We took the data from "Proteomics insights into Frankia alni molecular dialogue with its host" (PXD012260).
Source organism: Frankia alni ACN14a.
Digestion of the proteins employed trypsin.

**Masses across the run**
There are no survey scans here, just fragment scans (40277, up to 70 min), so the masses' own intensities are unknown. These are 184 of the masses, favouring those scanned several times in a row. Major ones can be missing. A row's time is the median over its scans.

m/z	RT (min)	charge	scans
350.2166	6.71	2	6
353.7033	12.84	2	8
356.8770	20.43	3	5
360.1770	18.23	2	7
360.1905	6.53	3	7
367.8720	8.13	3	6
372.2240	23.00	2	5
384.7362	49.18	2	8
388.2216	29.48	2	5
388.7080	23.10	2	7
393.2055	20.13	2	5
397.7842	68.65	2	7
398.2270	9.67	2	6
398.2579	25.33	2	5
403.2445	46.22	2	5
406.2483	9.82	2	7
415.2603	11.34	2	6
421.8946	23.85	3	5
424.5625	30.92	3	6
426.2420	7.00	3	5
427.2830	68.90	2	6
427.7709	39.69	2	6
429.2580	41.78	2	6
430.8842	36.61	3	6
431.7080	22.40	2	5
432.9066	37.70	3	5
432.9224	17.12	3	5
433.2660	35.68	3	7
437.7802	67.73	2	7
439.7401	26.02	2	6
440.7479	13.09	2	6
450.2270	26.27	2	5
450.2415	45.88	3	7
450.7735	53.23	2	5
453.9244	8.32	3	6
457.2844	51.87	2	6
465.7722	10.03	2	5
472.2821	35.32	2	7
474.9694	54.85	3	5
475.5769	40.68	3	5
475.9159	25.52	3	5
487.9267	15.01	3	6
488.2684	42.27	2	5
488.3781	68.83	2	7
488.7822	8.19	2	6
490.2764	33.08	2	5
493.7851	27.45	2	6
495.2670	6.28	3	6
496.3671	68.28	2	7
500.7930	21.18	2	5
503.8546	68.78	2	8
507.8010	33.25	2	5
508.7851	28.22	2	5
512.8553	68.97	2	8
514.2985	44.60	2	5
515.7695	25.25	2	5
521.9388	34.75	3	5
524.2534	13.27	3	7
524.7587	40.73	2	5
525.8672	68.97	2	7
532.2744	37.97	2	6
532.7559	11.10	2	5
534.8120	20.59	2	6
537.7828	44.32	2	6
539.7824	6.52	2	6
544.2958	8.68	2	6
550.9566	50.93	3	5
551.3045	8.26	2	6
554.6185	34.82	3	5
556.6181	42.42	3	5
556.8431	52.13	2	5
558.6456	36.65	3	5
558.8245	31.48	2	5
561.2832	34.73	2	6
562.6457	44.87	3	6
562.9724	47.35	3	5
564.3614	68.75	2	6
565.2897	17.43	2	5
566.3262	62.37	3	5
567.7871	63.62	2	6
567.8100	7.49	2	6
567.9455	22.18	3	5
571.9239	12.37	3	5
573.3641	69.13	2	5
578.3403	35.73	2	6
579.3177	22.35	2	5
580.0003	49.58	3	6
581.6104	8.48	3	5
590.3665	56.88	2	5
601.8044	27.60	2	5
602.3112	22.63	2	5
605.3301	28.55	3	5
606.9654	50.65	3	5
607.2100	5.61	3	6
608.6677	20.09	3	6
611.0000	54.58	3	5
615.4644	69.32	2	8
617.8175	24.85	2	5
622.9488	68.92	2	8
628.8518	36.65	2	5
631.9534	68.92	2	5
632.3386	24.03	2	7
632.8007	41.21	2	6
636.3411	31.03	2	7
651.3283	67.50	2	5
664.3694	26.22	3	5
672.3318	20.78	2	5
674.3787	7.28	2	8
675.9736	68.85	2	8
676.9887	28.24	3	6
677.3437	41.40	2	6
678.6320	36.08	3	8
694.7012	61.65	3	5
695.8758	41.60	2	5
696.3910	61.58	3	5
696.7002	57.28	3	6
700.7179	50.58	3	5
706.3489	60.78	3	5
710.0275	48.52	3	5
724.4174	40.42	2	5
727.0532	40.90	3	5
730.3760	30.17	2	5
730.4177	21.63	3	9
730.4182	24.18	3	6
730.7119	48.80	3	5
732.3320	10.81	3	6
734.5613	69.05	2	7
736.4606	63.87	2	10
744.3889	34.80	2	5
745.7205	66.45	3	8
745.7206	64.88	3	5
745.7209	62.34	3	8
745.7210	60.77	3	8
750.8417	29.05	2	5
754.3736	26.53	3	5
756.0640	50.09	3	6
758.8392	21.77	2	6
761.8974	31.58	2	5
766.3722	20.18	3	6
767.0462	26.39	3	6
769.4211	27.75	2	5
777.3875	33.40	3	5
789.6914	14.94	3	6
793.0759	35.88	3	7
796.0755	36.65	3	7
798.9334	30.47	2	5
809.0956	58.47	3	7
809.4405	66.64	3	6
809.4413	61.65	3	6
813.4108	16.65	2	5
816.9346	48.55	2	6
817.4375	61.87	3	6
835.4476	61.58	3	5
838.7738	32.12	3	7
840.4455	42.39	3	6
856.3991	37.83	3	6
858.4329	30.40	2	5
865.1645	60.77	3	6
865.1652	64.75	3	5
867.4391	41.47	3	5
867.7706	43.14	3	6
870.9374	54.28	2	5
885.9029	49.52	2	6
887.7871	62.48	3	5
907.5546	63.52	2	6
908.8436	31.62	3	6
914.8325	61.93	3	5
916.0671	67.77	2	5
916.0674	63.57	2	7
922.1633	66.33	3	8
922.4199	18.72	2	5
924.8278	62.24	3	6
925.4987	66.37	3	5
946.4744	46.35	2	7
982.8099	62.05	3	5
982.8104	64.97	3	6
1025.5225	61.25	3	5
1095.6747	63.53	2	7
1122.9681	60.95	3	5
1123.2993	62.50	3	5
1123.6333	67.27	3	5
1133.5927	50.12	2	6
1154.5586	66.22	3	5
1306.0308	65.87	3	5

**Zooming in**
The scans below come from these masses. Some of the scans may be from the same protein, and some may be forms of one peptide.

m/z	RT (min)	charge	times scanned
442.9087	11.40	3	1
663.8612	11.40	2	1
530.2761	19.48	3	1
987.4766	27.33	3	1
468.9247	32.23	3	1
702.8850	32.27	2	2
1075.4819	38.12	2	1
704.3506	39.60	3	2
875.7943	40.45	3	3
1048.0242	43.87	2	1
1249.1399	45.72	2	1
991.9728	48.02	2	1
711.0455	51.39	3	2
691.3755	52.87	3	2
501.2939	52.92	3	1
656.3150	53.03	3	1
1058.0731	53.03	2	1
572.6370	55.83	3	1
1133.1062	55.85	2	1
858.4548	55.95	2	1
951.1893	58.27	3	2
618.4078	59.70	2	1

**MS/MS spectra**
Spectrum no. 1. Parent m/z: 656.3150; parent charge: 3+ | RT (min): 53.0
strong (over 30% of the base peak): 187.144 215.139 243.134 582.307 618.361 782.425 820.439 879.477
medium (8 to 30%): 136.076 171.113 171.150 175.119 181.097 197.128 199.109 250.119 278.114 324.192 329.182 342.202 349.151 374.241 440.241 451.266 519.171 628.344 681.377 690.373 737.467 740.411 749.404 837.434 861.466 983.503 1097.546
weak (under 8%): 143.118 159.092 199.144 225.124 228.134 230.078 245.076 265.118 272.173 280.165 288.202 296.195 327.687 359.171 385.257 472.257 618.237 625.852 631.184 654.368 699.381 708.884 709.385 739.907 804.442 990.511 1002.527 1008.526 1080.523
Likeliest peptide: ELVVSSDNDEPTVMYLR
Confidence: 90%
Protein: DNA-directed RNA polymerase subunit alpha (rpoA, Q0RRP3)
Ions assigned:
y7+: 879.477
a2+: 215.139
b2+: 243.134
y4+: 582.307
y6+: 782.425
y5+: 681.377
y1+: 175.119
imm. Y: 136.076
b3+: 342.202
y7++: 440.241
b3-H2O+: 324.192
y7-H2O+: 861.466
y3+: 451.266
internal PT-CO: 171.113
internal PT: 199.109
internal VV-CO: 171.150
internal PT-H2O: 181.097
b2-H2O+: 225.124
y2+: 288.202
y8+: 1008.526
y8-H2O+: 990.511
internal DE: 245.076
internal DN: 230.078
internal VV: 199.144

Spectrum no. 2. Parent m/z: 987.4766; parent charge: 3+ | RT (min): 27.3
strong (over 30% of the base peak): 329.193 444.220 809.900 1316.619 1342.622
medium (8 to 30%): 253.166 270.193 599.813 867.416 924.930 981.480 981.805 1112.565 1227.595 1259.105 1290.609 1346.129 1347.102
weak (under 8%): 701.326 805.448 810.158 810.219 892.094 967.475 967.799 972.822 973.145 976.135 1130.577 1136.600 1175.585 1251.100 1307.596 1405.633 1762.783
Likeliest peptide: IRPTNASGTVDDDGPHEVRLEAADDGPR
Confidence: 90%
Protein: SWIM-type domain-containing protein (FRAAL1118, Q0RRN5)
Ions assigned:
y15++: 809.900
y3+: 329.193
b25++: 1316.619
b13+: 1342.622
y4+: 444.220
b24++: 1259.105
precursor-NH3+++: 981.805
y16++: 867.416
b12+: 1227.595
b11+: 1112.565
b2-NH3+: 253.166
y17++: 924.930
precursor-H2O+++: 981.480
y26++: 1346.129
b2+: 270.193
y11++: 599.813
b25-H2O++: 1307.596
b17+: 1762.783
y7+: 701.326

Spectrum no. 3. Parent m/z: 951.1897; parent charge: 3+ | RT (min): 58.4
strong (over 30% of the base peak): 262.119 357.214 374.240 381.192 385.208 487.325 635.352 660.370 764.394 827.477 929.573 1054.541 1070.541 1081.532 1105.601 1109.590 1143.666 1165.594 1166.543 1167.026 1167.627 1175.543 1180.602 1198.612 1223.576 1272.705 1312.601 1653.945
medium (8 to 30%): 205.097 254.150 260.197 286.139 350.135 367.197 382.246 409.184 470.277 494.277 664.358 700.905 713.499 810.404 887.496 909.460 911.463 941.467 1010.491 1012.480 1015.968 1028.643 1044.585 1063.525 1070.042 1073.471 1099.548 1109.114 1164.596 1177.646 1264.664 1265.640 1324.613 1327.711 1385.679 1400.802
Likeliest peptide: IDGVLHEFSTVPGVKEDVTDLILNLK
Confidence: 99%
Protein: DNA-directed RNA polymerase subunit alpha (rpoA, Q0RRP3)
Ions assigned:
y15++: 827.477
b11-H2O+: 1180.602
b11+: 1198.612
y11+: 1272.705
y3-NH3+: 357.214
y15+: 1653.945
y4+: 487.325
b20++ 13C: 1070.541
b10-H2O+: 1081.532
y3+: 374.240
b7+: 764.394
y8+: 929.573
y10+: 1143.666
b6+: 635.352
b4+: 385.208
b3+: 286.139
y12++: 700.905
b8+: 911.463
y12+: 1400.802
b20++: 1070.042
b4-H2O+: 367.197
y21++: 1177.646
y2+: 260.197
b10+: 1099.548
internal VPG: 254.150
y20++: 1109.114
y19++: 1044.585
y6+: 713.499
internal PGVK: 382.246
y9+: 1028.643
Probable co-eluting peptide: GFGFISVDGGGSDVFVHYSAIQMDGYK (3+), giving b2+ 205.097, b3+ 262.119, y9+ 1012.480, y10+ 1175.543, y11+ 1312.601

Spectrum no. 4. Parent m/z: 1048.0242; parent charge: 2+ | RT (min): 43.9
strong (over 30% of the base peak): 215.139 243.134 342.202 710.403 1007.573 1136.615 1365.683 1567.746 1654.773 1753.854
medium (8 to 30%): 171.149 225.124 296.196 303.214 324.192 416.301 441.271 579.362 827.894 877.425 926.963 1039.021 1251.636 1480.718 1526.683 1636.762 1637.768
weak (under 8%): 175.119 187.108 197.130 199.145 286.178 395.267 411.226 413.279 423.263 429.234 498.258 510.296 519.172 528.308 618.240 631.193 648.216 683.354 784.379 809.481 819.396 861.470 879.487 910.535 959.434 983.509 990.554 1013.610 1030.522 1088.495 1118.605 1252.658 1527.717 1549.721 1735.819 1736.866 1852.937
Compared with scan 1, this peptide measures about 128.11 Da heavier. Shared peaks include scan 1's b2+ and b3+. Moved by the same mass: scan 1's y3+ to 579.362 (y4+ here), y4+ to 710.403 (y5+ here), y5+ to 809.481 (y6+ here), y6+ to 910.535 (y7+ here), y7+ to 1007.573 (y8+ here).
Likeliest peptide: ELVVSSDNDEPTVMYLRK
Confidence: 99%
Protein: DNA-directed RNA polymerase subunit alpha (rpoA, Q0RRP3)
Ions assigned:
b2+: 243.134
y14+: 1654.773
y8+: 1007.573
b3+: 342.202
y9+: 1136.615
y13+: 1567.746
y15+: 1753.854
a2+: 215.139
y11+: 1365.683
y5+: 710.403
b3-H2O+: 324.192
y12+: 1480.718
y4+: 579.362
y15++: 877.425
y14++: 827.894
y10+: 1251.636
y14-NH3+: 1637.768
precursor-H2O++: 1039.021
b4+: 441.271
y3+: 416.301
b2-H2O+: 225.124
y2+: 303.214
y16++: 926.963
internal VV-CO: 171.149
y14-H2O+: 1636.762
y6+: 809.481
y9-H2O+: 1118.605
internal VV: 199.145
b5-H2O+: 510.296
internal VS: 187.108
y8-NH3+: 990.554
y16+: 1852.937
a4+: 413.279
b4-H2O+: 423.263
internal VVS: 286.178
y7+: 910.535
b5+: 528.308
y17++: 983.509
b10+: 1088.495
b9+: 959.434
y13-H2O+: 1549.721
y15-H2O+: 1735.819
y11++: 683.354
y13++: 784.379

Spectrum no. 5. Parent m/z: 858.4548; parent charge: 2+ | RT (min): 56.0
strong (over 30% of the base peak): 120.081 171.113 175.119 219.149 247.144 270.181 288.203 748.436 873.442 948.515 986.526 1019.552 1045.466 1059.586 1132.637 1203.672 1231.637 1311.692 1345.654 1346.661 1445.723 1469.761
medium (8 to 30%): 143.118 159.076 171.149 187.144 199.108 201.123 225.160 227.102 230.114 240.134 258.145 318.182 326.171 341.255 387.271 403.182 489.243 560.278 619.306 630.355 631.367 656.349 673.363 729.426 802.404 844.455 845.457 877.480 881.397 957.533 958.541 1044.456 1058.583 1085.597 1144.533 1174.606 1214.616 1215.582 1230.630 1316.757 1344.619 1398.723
Likeliest peptide: FVASPEVLAELAAQDR
Confidence: 99%
Protein: Phosphoribosylformylglycinamidine synthase subunit PurQ (purQ, Q0RB41)
Ions assigned:
y12+: 1311.692
a2+: 219.149
b2+: 247.144
y8+: 873.442
y9+: 986.526
y1+: 175.119
imm. F: 120.081
y14+: 1469.761
y7+: 802.404
internal PEV: 326.171
y10+: 1085.597
y6+: 673.363
b3+: 318.182
y5+: 560.278
y13+: 1398.723
y4+: 489.243
internal VAS: 258.145
internal VAS-H2O: 240.134
y12++: 656.349

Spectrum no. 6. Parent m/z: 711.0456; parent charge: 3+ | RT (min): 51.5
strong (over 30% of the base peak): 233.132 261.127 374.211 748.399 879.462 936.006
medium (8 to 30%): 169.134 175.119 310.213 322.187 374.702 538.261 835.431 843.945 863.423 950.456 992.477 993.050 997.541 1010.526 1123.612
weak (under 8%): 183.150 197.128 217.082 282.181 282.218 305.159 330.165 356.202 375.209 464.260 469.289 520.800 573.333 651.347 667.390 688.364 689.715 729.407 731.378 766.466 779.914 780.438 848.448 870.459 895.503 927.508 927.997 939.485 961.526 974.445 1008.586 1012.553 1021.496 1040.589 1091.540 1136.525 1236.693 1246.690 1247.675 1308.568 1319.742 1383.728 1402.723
Likeliest peptide: M(ox)LIAQRPTLVEDPISEFR
Confidence: 99%
Protein: DNA-directed RNA polymerase subunit alpha (rpoA, Q0RRP3)
Ions assigned:
y6+: 748.399
a2+: 233.132
y16++: 936.006
y15++: 879.462
b3+: 374.211
b2+: 261.127
y8+: 992.477
y2+: 322.187
y4+: 538.261
y7+: 863.423
y14-NH3++: 835.431
y14++: 843.945
y6++: 374.702
b3-CH4SO+: 310.213
y1+: 175.119
y5+: 651.347
y12+: 1402.723
b8+: 927.508
y9+: 1091.540
precursor-CH4SO+++: 689.715
b9+: 1040.589
b2-CH4SO+: 197.128
b3-H2O+: 356.202
y13++: 779.914
internal ISE: 330.165
b8++: 464.260
internal SE: 217.082
y6-NH3+: 731.378
b9++: 520.800
internal IAQR: 469.289
b12+: 1383.728
y2-NH3+: 305.159
y15-H2O++: 870.459
b6+: 729.407

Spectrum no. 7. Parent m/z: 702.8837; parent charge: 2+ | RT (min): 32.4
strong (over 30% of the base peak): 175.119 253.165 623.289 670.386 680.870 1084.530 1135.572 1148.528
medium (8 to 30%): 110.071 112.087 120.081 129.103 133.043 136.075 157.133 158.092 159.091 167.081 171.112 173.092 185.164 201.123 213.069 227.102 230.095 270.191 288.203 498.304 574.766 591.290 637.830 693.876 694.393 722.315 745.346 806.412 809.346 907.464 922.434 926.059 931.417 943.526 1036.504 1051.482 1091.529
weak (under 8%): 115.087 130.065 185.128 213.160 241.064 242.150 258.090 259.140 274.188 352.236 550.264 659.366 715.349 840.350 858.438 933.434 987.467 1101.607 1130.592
Likeliest peptide: LRVETTATAWTR
Confidence: 99%
Protein: Phosphoribosylformylglycinamidine synthase subunit PurQ (purQ, Q0RB41)
Ions assigned:
y1+: 175.119
b2-NH3+: 253.165
y10+: 1135.572
precursor-H2O++: 693.876
b4+: 498.304
y8+: 907.464
b9+: 943.526
imm. W: 159.091
y1-NH3+: 158.092
y11-NH3++: 637.830
y9+: 1036.504
imm. R-NH3: 112.087
y7+: 806.412
b2+: 270.191
y2-NH3+: 259.140
b3-NH3+: 352.236

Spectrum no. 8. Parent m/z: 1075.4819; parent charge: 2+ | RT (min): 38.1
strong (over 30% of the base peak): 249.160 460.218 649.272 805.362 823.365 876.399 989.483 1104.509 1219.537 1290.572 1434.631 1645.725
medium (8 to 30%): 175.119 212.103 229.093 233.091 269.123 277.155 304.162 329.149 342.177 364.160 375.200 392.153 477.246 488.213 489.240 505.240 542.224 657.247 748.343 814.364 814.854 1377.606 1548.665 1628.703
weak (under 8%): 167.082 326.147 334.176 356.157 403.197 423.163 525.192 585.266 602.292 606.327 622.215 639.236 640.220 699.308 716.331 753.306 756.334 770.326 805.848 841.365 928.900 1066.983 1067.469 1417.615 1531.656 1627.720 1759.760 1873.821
Likeliest peptide: YLGGNPNGSADDIAGVC(cam)NAER
Confidence: 99%
Protein: Phosphoribosylformylglycinamidine synthase subunit PurQ (purQ, Q0RB41)
Ions assigned:
y16+: 1645.725
y8+: 876.399
y7+: 805.362
y5+: 649.272
y16++: 823.365
y14+: 1434.631
y9+: 989.483
y12+: 1290.572
y11+: 1219.537
a2+: 249.160
y10+: 1104.509
y13+: 1377.606
y1+: 175.119
b2+: 277.155
b5+: 505.240
internal NP: 212.103
y16-NH3+: 1628.703
y15+: 1548.665
y16-NH3++: 814.854
b5-NH3+: 488.213
y4+: 489.240
internal GGN: 229.093
y6+: 748.343
internal PNGSAD: 542.224
a5+: 477.246
y3+: 375.200
y2+: 304.162
internal LGGN: 342.177
y16-H2O++: 814.364
internal GNP: 269.123
y19+: 1873.821
y15-NH3+: 1531.656
b6-NH3+: 585.266
y16-H2O+: 1627.720
b8-NH3+: 756.334
b7-NH3+: 699.308
internal PNGS: 356.157
b3+: 334.176
y19-NH3++: 928.900
internal NPN: 326.147
y17+: 1759.760
b6+: 602.292
b7+: 716.331

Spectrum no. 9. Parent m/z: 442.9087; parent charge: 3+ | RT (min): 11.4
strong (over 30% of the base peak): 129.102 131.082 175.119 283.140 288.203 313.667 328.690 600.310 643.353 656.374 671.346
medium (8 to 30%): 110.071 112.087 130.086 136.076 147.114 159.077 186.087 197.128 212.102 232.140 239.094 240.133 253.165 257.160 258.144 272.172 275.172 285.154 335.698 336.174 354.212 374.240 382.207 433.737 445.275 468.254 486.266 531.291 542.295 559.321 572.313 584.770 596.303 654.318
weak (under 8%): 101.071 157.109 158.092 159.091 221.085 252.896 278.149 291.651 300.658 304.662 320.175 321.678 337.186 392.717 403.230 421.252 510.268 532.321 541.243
Likeliest peptide: LRESNAPNAVQK
Confidence: 99%
Protein: DUF4245 domain-containing protein (FRAAL6146, Q0RCQ5)
Ions assigned:
b5+: 600.310
y6+: 656.374
y1-H2O+: 129.102
a6+: 643.353
y6++: 328.690
b6+: 671.346
internal NAP: 283.140
y5+: 559.321
y2-NH3+: 258.144
b3-NH3+: 382.207
y2+: 275.172
y4+: 445.275
y1+: 147.114
b6++: 336.174
internal PN: 212.102
internal NA: 186.087
y5-NH3+: 542.295
b2-NH3+: 253.165
y2-H2O+: 257.160
b6-NH3+: 654.318
y1-NH3+: 130.086
y3+: 374.240
internal NAV: 285.154
a5+: 572.313
b4+: 486.266
imm. R-NH3: 112.087
b4-H2O+: 468.254
b5-H2O++: 291.651
y6-NH3++: 320.175
internal NA-CO: 158.092
internal PNAVQ: 510.268
b5++: 300.658
imm. Q: 101.071

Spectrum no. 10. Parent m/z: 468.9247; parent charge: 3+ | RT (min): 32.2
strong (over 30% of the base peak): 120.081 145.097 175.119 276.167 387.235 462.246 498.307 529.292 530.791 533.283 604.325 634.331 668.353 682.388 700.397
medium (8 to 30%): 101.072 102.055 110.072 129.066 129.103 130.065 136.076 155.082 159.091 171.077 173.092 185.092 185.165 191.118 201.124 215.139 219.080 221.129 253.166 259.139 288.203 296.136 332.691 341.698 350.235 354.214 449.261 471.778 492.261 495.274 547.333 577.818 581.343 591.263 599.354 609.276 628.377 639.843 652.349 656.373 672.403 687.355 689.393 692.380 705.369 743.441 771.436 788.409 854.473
Likeliest peptide: LRVETTATAWTR
Confidence: 99%
Protein: Phosphoribosylformylglycinamidine synthase subunit PurQ (purQ, Q0RB41)
Ions assigned:
y3+: 462.246
y4+: 533.283
y1+: 175.119
y5+: 634.331
b6-H2O+: 682.388
b4+: 498.307
b6+: 700.397
internal TA-CO: 145.097
y2+: 276.167
b7+: 771.436
y6+: 705.369
b5+: 599.354
b5-H2O+: 581.343
internal TA-H2O: 155.082
y6-H2O+: 687.355
imm. W: 159.091
internal TA: 173.092
a7+: 743.441
b8-H2O+: 854.473
b6-H2O++: 341.698
y2-NH3+: 259.139
a6+: 672.403
b2-NH3+: 253.166
imm. E: 102.055
y7-H2O+: 788.409

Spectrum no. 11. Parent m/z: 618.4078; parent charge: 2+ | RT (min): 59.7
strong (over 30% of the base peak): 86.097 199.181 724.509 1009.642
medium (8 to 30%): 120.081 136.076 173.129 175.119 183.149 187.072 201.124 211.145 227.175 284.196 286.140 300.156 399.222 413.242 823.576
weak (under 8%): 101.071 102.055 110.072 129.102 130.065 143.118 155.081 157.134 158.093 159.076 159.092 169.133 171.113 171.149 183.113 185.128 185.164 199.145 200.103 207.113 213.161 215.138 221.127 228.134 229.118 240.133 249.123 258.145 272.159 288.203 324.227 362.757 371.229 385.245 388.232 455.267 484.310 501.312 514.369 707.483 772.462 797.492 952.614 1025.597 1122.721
Likeliest peptide: LLGEVPLLLLR
Confidence: 99%
Protein: Rieske domain-containing protein (FRAAL0715, Q0RSS1)
Ions assigned:
imm. L/I: 86.097
y6+: 724.509
a2+: 199.181
y9+: 1009.642
b2+: 227.175
y1+: 175.119
y7+: 823.576
internal GEV: 286.140
internal LGE: 300.156
internal PL-CO: 183.149
internal EV-CO: 201.124
b4+: 413.242
internal PL: 211.145
b3+: 284.196
internal GE: 187.072
internal LGEV: 399.222
internal LG: 171.113
imm. E: 102.055
internal EV: 229.118
y6++: 362.757
y8+: 952.614
y2+: 288.203
y10+: 1122.721
a4+: 385.245
internal LG-CO: 143.118
internal PLL: 324.227
internal GE-CO: 159.076
y6-NH3+: 707.483
y1-NH3+: 158.093
y4+: 514.369

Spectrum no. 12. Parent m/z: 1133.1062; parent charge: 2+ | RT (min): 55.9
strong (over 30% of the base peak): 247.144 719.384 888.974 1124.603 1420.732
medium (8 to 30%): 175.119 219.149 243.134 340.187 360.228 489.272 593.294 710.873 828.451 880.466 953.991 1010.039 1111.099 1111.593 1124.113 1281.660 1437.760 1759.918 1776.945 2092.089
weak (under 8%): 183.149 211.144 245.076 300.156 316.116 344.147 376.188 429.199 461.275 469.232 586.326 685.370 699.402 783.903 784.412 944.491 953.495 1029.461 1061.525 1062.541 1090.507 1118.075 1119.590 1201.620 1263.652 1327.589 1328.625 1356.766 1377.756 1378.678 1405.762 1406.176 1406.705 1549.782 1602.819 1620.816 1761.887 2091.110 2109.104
Likeliest peptide: FVIEPLEPGFGYTLGNSLRR
Confidence: 90%
Protein: DNA-directed RNA polymerase subunit alpha (rpoA, Q0RRP3)
Ions assigned:
y13++: 719.384
y16++: 888.974
y13-NH3+: 1420.732
b2+: 247.144
precursor-NH3++: 1124.603
y13+: 1437.760
y1+: 175.119
internal IEP: 340.187
a2+: 219.149
y16-NH3+: 1759.918
b3+: 360.228
b10-H2O+: 1111.593
b4+: 489.272
b7+: 828.451
y13-NH3++: 710.873
y18++: 1010.039
y16-NH3++: 880.466
internal IE: 243.134
y17++ 13C: 953.991
y16+: 1776.945
internal PL: 211.144
y17++: 953.495
y10-NH3+: 1119.590
b5+: 586.326
b19+: 2091.110
y14++ 13C: 784.412
internal PL-CO: 183.149
b15-H2O+: 1602.819
y14-NH3+: 1549.782
y17-H2O++: 944.491
b6+: 699.402
a4+: 461.275
y6-NH3+: 685.370
y14++: 783.903
internal EPLE: 469.232
Probable co-eluting peptide: LADEVLTPDSSRFWPEDTWSPGVSQPSFDK (3+), giving b3+ 300.156, b4+ 429.199, y5+ 593.294, y10+ 1061.525

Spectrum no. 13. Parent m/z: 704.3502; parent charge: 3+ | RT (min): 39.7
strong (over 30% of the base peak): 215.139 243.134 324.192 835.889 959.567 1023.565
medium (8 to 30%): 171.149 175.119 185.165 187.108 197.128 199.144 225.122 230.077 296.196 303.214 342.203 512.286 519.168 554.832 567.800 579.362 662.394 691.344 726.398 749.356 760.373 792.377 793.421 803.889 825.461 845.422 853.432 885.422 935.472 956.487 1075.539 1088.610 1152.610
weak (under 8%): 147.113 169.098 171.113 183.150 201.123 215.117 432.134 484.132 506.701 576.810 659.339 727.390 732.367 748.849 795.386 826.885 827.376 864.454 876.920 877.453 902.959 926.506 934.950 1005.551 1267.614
Against scan 4, the neutral mass is about 15.99 Da heavier. Shared peaks include scan 4's b2+, b3+, y2+ and y4+. Moved by the same mass, divided by the ion's charge: scan 4's y5+ to 726.398, y6+ to 825.461, y8+ to 1023.565, y9+ to 1152.610, y11++ to 691.344.
Likeliest peptide: ELVVSSDNDEPTVM(ox)YLRK
Confidence: 99%
Protein: DNA-directed RNA polymerase subunit alpha (rpoA, Q0RRP3)
Ions assigned:
a2+: 215.139
b2+: 243.134
y8+: 1023.565
y14++: 835.889
y8-CH4SO+: 959.567
b3-H2O+: 324.192
b3+: 342.203
y13++: 792.377
y14-CH4SO++: 803.889
y15++: 885.422
internal VV-CO: 171.149
y5+: 726.398
y8++: 512.286
y9+: 1152.610
y9-CH4SO+: 1088.610
y11++: 691.344
b2-H2O+: 225.122
y4+: 579.362
internal DN: 230.077
y2+: 303.214
y5-CH4SO+: 662.394
internal VS: 187.108
y13-CH4SO++: 760.373
y12++ 13C: 749.356
y9-H2O++: 567.800
y6+: 825.461
internal VV: 199.144
internal SDND: 432.134
y15-NH3++: 876.920
y1+: 147.113
b8-NH3+: 827.376
y12++: 748.849
y7+: 926.506
y16-CH4SO++: 902.959
y8-H2O+: 1005.551
y9++: 576.810
y16++: 934.950
internal VS-H2O: 169.098
y11-CH4SO++: 659.339
internal TV: 201.123
y14-H2O++: 826.885

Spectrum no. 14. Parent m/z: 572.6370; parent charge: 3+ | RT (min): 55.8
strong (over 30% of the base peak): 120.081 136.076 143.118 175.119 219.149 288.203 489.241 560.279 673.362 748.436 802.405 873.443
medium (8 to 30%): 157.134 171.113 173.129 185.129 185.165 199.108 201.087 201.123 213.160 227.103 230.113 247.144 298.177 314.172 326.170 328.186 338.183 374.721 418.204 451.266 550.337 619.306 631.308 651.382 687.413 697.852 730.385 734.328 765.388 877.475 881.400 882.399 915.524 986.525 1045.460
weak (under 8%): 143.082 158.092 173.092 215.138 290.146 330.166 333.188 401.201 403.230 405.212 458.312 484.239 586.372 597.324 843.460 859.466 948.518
The same neutral mass as scan 5, in a different charge state and at about the same time. Shared peaks include that scan's b2+, y1+, y4+, y5+, y6+, y7+, y8+ and y9+.
Likeliest peptide: FVASPEVLAELAAQDR
Confidence: 99%
Protein: Phosphoribosylformylglycinamidine synthase subunit PurQ (purQ, Q0RB41)
Ions assigned:
imm. F: 120.081
y5+: 560.279
y4+: 489.241
y1+: 175.119
a2+: 219.149
y6+: 673.362
internal VA-CO: 143.118
y8+: 873.443
y7+: 802.405
internal PEV: 326.170
internal AE: 201.087
internal VL-CO: 185.165
b2+: 247.144
internal PE: 227.103
internal VA: 171.113
y3+: 418.204
b6+: 631.308
y9+: 986.525
internal LA: 185.129
internal LA-CO: 157.134
internal PE-CO: 199.108
internal VL: 213.160
internal LAE: 314.172
internal AE-CO: 173.092
internal AA: 143.082
b8+: 843.460
y1-NH3+: 158.092
y2+: 290.146
b4+: 405.212

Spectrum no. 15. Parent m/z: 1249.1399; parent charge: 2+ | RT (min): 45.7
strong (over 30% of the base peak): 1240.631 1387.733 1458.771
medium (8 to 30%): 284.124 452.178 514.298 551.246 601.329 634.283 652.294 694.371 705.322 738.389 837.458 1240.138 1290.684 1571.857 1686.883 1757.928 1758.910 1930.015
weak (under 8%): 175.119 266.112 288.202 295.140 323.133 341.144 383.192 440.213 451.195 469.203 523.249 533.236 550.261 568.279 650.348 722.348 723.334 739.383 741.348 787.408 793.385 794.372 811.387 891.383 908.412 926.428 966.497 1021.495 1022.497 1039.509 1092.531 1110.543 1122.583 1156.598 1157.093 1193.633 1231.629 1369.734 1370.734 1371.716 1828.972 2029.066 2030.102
Likeliest peptide: QGPGEVTAADIAPPAGVEVHSPELR
Confidence: 99%
Protein: DNA-directed RNA polymerase subunit alpha (rpoA, Q0RRP3)
Ions assigned:
y13+: 1387.733
precursor-NH3++: 1240.631
y14+: 1458.771
b5-NH3+: 452.178
precursor-H2O++: 1240.138
y15+: 1571.857
b6-NH3+: 551.246
y16+: 1686.883
y19+: 1930.015
y17+: 1757.928
y13++: 694.371
y4+: 514.298
y5+: 601.329
internal PGE: 284.124
y12+: 1290.684
b7-NH3+: 652.294
y6+: 738.389
y7+: 837.458
y18+: 1828.972
b12-H2O+: 1092.531
b12+: 1110.543
b10-H2O+: 908.412
b9-NH3+: 794.372
y2+: 288.202
y10+: 1122.583
y8+: 966.497
b10+: 926.428
internal PGEV: 383.192
b8-NH3+: 723.334
y13-H2O+ 13C: 1370.734
y13-H2O+: 1369.734
b11+: 1039.509
y1+: 175.119
b6+: 568.279
b5-H2O+: 451.195
y11+: 1193.633
b11-NH3+: 1022.497
b4-NH3+: 323.133
y23++ 13C: 1157.093
y20+: 2029.066
b8-H2O+: 722.348
b11-H2O+: 1021.495
internal GPGE: 341.144
b5+: 469.203
b6-H2O+: 550.261
b9+: 811.387
b9-H2O+: 793.385
b3-NH3+: 266.112
y23++: 1156.598

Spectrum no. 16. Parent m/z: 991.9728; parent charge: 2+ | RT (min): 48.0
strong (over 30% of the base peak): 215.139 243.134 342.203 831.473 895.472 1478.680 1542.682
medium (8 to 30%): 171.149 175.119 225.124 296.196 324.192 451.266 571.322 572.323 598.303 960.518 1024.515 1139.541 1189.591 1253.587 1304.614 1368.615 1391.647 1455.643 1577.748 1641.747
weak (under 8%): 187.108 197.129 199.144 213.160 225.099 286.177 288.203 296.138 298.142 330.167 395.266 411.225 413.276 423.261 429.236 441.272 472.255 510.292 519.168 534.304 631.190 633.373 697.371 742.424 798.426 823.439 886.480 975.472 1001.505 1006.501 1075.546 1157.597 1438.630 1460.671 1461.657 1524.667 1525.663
Against scan 1, this peptide measures about 16.01 Da heavier. Shared peaks include scan 1's b2+, b3+, y1+, y2+ and y3+. Moved by the same mass: that scan's y4+ to 598.303, y5+ to 697.371, y6+ to 798.426, y7+ to 895.472, y8+ to 1024.515.
Likeliest peptide: ELVVSSDNDEPTVM(ox)YLR
Confidence: 99%
Protein: DNA-directed RNA polymerase subunit alpha (rpoA, Q0RRP3)
Ions assigned:
b2+: 243.134
y7+: 895.472
b3+: 342.203
y13-CH4SO+: 1478.680
y13+: 1542.682
a2+: 215.139
y7-CH4SO+: 831.473
b3-H2O+: 324.192
y8+: 1024.515
y12+: 1455.643
y4+: 598.303
y1+: 175.119
y12-CH4SO+: 1391.647
y8-CH4SO+: 960.518
y14+: 1641.747
y14-CH4SO+: 1577.748
y3+: 451.266
y10+: 1253.587
y9+: 1139.541
y10-CH4SO+: 1189.591
y11-CH4SO+: 1304.614
y11+: 1368.615
b2-H2O+: 225.124
internal VV-CO: 171.149
y4-CH4SO+: 534.304
y9-CH4SO+: 1075.546
b4+: 441.272
y2+: 288.203
internal VV: 199.144
internal VS: 187.108
y13-NH3+: 1525.663
b4-H2O+: 423.261
internal LV: 213.160
y5+: 697.371
y13-H2O+: 1524.667
b5-H2O+: 510.292
a4+: 413.276
y8-H2O+: 1006.501
internal VVS: 286.177
y12-NH3+: 1438.630
y5-CH4SO+: 633.373
y6+: 798.426

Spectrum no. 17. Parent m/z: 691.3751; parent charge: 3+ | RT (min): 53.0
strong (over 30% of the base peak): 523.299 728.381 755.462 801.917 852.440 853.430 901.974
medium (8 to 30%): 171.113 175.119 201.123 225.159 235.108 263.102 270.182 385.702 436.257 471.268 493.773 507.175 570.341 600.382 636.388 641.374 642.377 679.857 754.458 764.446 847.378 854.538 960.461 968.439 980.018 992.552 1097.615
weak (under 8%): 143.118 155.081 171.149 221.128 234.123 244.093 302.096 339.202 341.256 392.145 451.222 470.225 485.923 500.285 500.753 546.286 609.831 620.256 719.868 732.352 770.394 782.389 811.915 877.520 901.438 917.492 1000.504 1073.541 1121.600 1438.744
Likeliest peptide: IGVVTFPGSLDDRDAALAVR
Confidence: 99%
Protein: Phosphoribosylformylglycinamidine synthase subunit PurQ (purQ, Q0RB41)
Ions assigned:
y14++: 728.381
y16++: 852.440
y17++: 901.974
y15++: 801.917
b3+: 270.182
y1+: 175.119
b2+: 171.113
y9++: 493.773
y19++: 980.018
y6+: 600.382
y8++: 436.257
internal VT: 201.123
y13++: 679.857
y14-NH3++: 719.868
internal PG: 155.081
a2+: 143.118
internal PGSLD: 470.225

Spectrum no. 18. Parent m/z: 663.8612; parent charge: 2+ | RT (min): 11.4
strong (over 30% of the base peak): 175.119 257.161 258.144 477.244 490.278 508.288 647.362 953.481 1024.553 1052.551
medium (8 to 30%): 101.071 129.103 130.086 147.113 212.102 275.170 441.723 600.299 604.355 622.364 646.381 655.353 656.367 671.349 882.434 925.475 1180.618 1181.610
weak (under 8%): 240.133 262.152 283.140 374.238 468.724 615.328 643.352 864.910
The same neutral mass as scan 9, at another charge and at about the same time. Shared peaks include that scan's b5+, b6+, y1+, y2+, y3+ and y6+.
Likeliest peptide: LRESNAPNAVQK
Confidence: 99%
Protein: DUF4245 domain-containing protein (FRAAL6146, Q0RCQ5)
Ions assigned:
b10+: 1052.551
y2-NH3+: 258.144
b9+: 953.481
a10+: 1024.553
b9++: 477.244
y2-H2O+: 257.161
y1-H2O+: 129.103
y1+: 147.113
b6+: 671.349
precursor-NH3++: 655.353
y2+: 275.170
b8++: 441.723
y1-NH3+: 130.086
y6+: 656.367
b5+: 600.299
internal PN: 212.102
b8+: 882.434
b11+: 1180.618
imm. Q: 101.071
y3+: 374.238
b9-NH3++: 468.724
internal NAP: 283.140
a6+: 643.352

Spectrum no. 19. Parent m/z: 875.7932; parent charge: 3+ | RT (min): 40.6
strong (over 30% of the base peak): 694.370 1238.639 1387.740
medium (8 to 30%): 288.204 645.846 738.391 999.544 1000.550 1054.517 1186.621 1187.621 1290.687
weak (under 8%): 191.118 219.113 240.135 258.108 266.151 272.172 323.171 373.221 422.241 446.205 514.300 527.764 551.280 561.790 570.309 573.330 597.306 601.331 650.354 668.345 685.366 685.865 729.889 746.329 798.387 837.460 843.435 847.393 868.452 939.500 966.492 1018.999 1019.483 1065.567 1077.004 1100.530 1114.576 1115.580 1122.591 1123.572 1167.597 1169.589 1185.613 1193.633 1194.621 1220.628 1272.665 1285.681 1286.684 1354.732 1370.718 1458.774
Against scan 15, the neutral mass is about 128.09 Da heavier. The peaks in common include scan 15's y7+, y8+, y10+, y11+, y12+, y13+, y13++ and y14+. Shifted by that mass: that scan's b5+ to 597.306 (b6+ here), b9+ to 939.500 (b10+ here), b10+ to 1054.517 (b11+ here), b11+ to 1167.597 (b12+ here), b12+ to 1238.639 (b13+ here).
Likeliest peptide: KQGPGEVTAADIAPPAGVEVHSPELR
Confidence: 99%
Protein: DNA-directed RNA polymerase subunit alpha (rpoA, Q0RRP3)
Ions assigned:
y13++: 694.370
b13+: 1238.639
y13+: 1387.740
b11+: 1054.517
y12+: 1290.687
y12++: 645.846
y2+: 288.204
y6+: 738.391
y10+: 1122.591
y8+: 966.492
y5+: 601.331
b11++: 527.764
y4+: 514.300
y11+: 1193.633
b12+: 1167.597
b13-H2O+: 1220.628
y7+: 837.460
internal PPAGVE: 551.280
b9+: 868.452
b10+: 939.500
b2-NH3+: 240.135
y14+: 1458.774
internal APP: 266.151
y13-NH3++: 685.865
y14++: 729.889
internal PPAGV: 422.241
b6+: 597.306
internal AAD: 258.108
y12-H2O+: 1272.665
y9+: 1065.567
internal PPAG: 323.171
y13-NH3+: 1370.718
y13-H2O++: 685.366
b14++: 668.345
b24++: 1169.589
Probable co-eluting peptide: FASGTVADPETVTVPTR (2+), giving b2+ 219.113, y3+ 373.221, y9+ 999.544, y10+ 1114.576, y11+ 1185.613

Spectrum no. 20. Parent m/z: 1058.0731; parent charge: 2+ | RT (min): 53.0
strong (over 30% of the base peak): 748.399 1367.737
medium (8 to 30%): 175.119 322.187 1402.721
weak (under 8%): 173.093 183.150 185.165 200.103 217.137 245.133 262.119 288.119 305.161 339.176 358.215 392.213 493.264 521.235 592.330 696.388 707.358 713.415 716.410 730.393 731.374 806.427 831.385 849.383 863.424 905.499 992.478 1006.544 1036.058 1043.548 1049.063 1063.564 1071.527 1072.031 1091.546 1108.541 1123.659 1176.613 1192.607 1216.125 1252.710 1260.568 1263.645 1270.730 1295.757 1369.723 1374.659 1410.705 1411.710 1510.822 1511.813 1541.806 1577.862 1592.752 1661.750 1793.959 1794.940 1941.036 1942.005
Against scan 6, this peptide measures about 15.98 Da lighter. The peaks in common include that scan's y1+, y2+, y6+, y7+, y8+, y9+ and y12+. Moved by the same mass: scan 6's b6+ to 713.415, b12+ to 1367.737.
Likeliest peptide: MLIAQRPTLVEDPISEFR
Confidence: 90%
Protein: DNA-directed RNA polymerase subunit alpha (rpoA, Q0RRP3)
Ions assigned:
y6+: 748.399
b12+: 1367.737
y2+: 322.187
y12+: 1402.721
y1+: 175.119
b6+: 713.415
b16+: 1793.959
b11+: 1252.710
precursor-H2O++: 1049.063
b2+: 245.133
y7+: 863.424
y6-NH3+: 731.374
b3+: 358.215
a2+: 217.137
y2-NH3+: 305.161
b14+: 1577.862
y9+: 1091.546
b10+: 1123.659
y8+: 992.478
y6-H2O+: 730.393
b17+: 1941.036
y4-NH3+: 521.235
b6-NH3+: 696.388
internal AQ: 200.103
y13-NH3+: 1541.806
Probable co-eluting peptide: TADAGNYRPGQELTGEVFAEGTVVDVTGTSK (3+), giving b2+ 173.093, b3+ 288.119, y4+ 392.213, y5+ 493.264, y6+ 592.330, y7+ 707.358, y8+ 806.427, b8+ 849.383, y9+ 905.499, y10+ 1006.544, y11+ 1063.564, y12+ 1192.607, b12+ 1260.568, y13+ 1263.645, y14+ 1410.705

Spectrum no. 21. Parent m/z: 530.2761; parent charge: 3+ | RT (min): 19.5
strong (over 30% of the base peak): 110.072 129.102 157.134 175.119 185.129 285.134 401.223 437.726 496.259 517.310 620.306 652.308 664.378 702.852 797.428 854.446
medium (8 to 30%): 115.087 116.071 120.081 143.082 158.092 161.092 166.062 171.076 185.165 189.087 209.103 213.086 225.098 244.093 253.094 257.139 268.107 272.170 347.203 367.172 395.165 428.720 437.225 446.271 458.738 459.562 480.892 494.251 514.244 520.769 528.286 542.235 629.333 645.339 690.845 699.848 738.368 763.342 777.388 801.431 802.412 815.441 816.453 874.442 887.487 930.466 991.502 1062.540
Likeliest peptide: LADGAVAHGPATAGQPR
Confidence: 99%
Protein: Rieske domain-containing protein (FRAAL0715, Q0RSS1)
Ions assigned:
imm. H: 110.072
y1+: 175.119
y9+: 854.446
a2+: 157.134
b2+: 185.129
y10++: 496.259
y8+: 797.428
y15++: 702.852
y16++: 738.368
y10+: 991.502
internal ADG: 244.093
y14++: 645.339
y1-NH3+: 158.092
y2+: 272.170
y11+: 1062.540
y6+: 629.333
y5+: 528.286
Probable co-eluting peptide: AADHFAVTAR (2+), giving b2+ 143.082, y3+ 347.203, b4+ 395.165, y4+ 446.271, y5+ 517.310, b5+ 542.235, y6+ 664.378, y7+ 801.431

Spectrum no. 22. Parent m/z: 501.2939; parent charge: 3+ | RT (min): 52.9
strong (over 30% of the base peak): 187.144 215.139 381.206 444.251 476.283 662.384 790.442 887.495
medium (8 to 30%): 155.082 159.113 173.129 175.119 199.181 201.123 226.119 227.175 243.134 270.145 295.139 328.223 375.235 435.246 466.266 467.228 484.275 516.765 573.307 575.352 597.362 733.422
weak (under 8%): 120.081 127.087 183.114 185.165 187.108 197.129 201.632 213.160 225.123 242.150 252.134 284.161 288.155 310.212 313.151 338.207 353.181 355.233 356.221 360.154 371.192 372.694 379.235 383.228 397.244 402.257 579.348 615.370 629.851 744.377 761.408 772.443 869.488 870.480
Likeliest peptide: TLLSSIPGASVTSIR
Confidence: 90%
Protein: DNA-directed RNA polymerase subunit alpha (rpoA, Q0RRP3)
Ions assigned:
a2+: 187.144
b2+: 215.139
y4+: 476.283
y9+: 887.495
y8+: 790.442
y9++: 444.251
y6+: 662.384
y1+: 175.119
internal LSS-H2O: 270.145
internal PG: 155.082
y5+: 575.352
y7+: 733.422
internal PGA: 226.119
y3+: 375.235
b3+: 328.223
b5-H2O+: 484.275
internal SV-CO: 159.113
internal LS: 201.123
internal LL-CO: 199.181
y9-H2O++: 435.246
b6-H2O+: 597.362
internal LS-CO: 173.129
internal LL: 227.175
b2-H2O+: 197.129
y9-H2O+: 869.488
internal PGAS: 313.151
b4-H2O+: 397.244
b3-H2O+: 310.212
internal SV: 187.108
b6+: 615.370
internal LSS: 288.155
internal PG-CO: 127.087
internal LS-H2O: 183.114

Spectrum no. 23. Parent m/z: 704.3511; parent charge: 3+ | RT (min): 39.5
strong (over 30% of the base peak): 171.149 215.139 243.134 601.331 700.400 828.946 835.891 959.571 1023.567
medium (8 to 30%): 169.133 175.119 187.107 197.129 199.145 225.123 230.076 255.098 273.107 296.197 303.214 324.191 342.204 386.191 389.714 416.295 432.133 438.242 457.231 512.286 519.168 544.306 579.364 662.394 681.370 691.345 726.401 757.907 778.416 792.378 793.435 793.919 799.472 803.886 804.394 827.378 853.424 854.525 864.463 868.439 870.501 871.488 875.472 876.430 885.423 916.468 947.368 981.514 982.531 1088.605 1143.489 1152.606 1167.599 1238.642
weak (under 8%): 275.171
Same precursor as scan 13 and at about the same time. Shared peaks include scan 13's y5+, y8+, y8++, y9+, y11++, y13++, y14++ and y15++.
Likeliest peptide: ELVVSSDNDEPTVM(ox)YLRK
Confidence: 99%
Protein: DNA-directed RNA polymerase subunit alpha (rpoA, Q0RRP3)
Ions assigned:
a2+: 215.139
b2+: 243.134
y8+: 1023.567
y8-CH4SO+: 959.571
y14++: 835.891
internal VV-CO: 171.149
b3-H2O+: 324.191
b3+: 342.204
y15++: 885.423
y14-CH4SO++ 13C: 804.394
y5+: 726.401
b2-H2O+: 225.123
y14-CH4SO++: 803.886
y13++: 792.378
y9+: 1152.606
y4+: 579.364
y11++: 691.345
y8++: 512.286
internal VV: 199.145
y2+: 303.214
y9-CH4SO+: 1088.605
internal DN: 230.076
y15-CH4SO++: 853.424
internal VS: 187.107
y15-H2O++: 876.430
b8-NH3+: 827.378
y3+: 416.295

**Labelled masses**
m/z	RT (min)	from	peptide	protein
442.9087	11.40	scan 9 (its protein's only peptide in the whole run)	LRESNAPNAVQK	DUF4245 domain-containing protein (Q0RCQ5) (rests on one peptide)
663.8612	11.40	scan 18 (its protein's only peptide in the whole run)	LRESNAPNAVQK	DUF4245 domain-containing protein (Q0RCQ5) (rests on one peptide)
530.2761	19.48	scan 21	LADGAVAHGPATAGQPR	Rieske domain-containing protein (Q0RSS1)
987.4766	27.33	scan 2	IRPTNASGTVDDDGPHEVRLEAADDGPR	SWIM-type domain-containing protein (Q0RRN5)
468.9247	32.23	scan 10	LRVETTATAWTR	purQ
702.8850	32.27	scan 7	LRVETTATAWTR	purQ
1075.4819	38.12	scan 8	YLGGNPNGSADDIAGVC(cam)NAER	purQ
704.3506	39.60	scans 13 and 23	ELVVSSDNDEPTVM(ox)YLRK	rpoA
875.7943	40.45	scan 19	KQGPGEVTAADIAPPAGVEVHSPELR	rpoA
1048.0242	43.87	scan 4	ELVVSSDNDEPTVMYLRK	rpoA
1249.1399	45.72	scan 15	QGPGEVTAADIAPPAGVEVHSPELR	rpoA
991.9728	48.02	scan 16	ELVVSSDNDEPTVM(ox)YLR	rpoA
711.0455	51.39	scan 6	M(ox)LIAQRPTLVEDPISEFR	rpoA
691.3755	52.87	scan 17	IGVVTFPGSLDDRDAALAVR	purQ
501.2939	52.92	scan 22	TLLSSIPGASVTSIR	rpoA
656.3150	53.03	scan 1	ELVVSSDNDEPTVMYLR	rpoA
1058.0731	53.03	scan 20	MLIAQRPTLVEDPISEFR	rpoA
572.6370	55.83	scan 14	FVASPEVLAELAAQDR	purQ
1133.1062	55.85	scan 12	FVIEPLEPGFGYTLGNSLRR	rpoA
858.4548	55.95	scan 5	FVASPEVLAELAAQDR	purQ
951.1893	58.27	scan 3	IDGVLHEFSTVPGVKEDVTDLILNLK	rpoA
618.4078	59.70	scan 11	LLGEVPLLLLR	Rieske domain-containing protein (Q0RSS1)

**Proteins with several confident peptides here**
- Scans 1, 3, 4, 6, 12, 13, 15, 16, 19, 20, 22 and 23: 8 peptides of DNA-directed RNA polymerase subunit alpha (rpoA, Q0RRP3). These scans cover residues 1-18 and 21-124 of its 349 residues.
- Scans 5, 7, 8, 10, 14 and 17: 4 peptides of Phosphoribosylformylglycinamidine synthase subunit PurQ (purQ, Q0RB41). These scans cover residues 12-31, 125-136, 155-170 and 175-195 of its 233 residues.
- Scans 11 and 21: 2 peptides of Rieske domain-containing protein (FRAAL0715, Q0RSS1). These scans cover residues 186-196 and 240-256 of its 276 residues.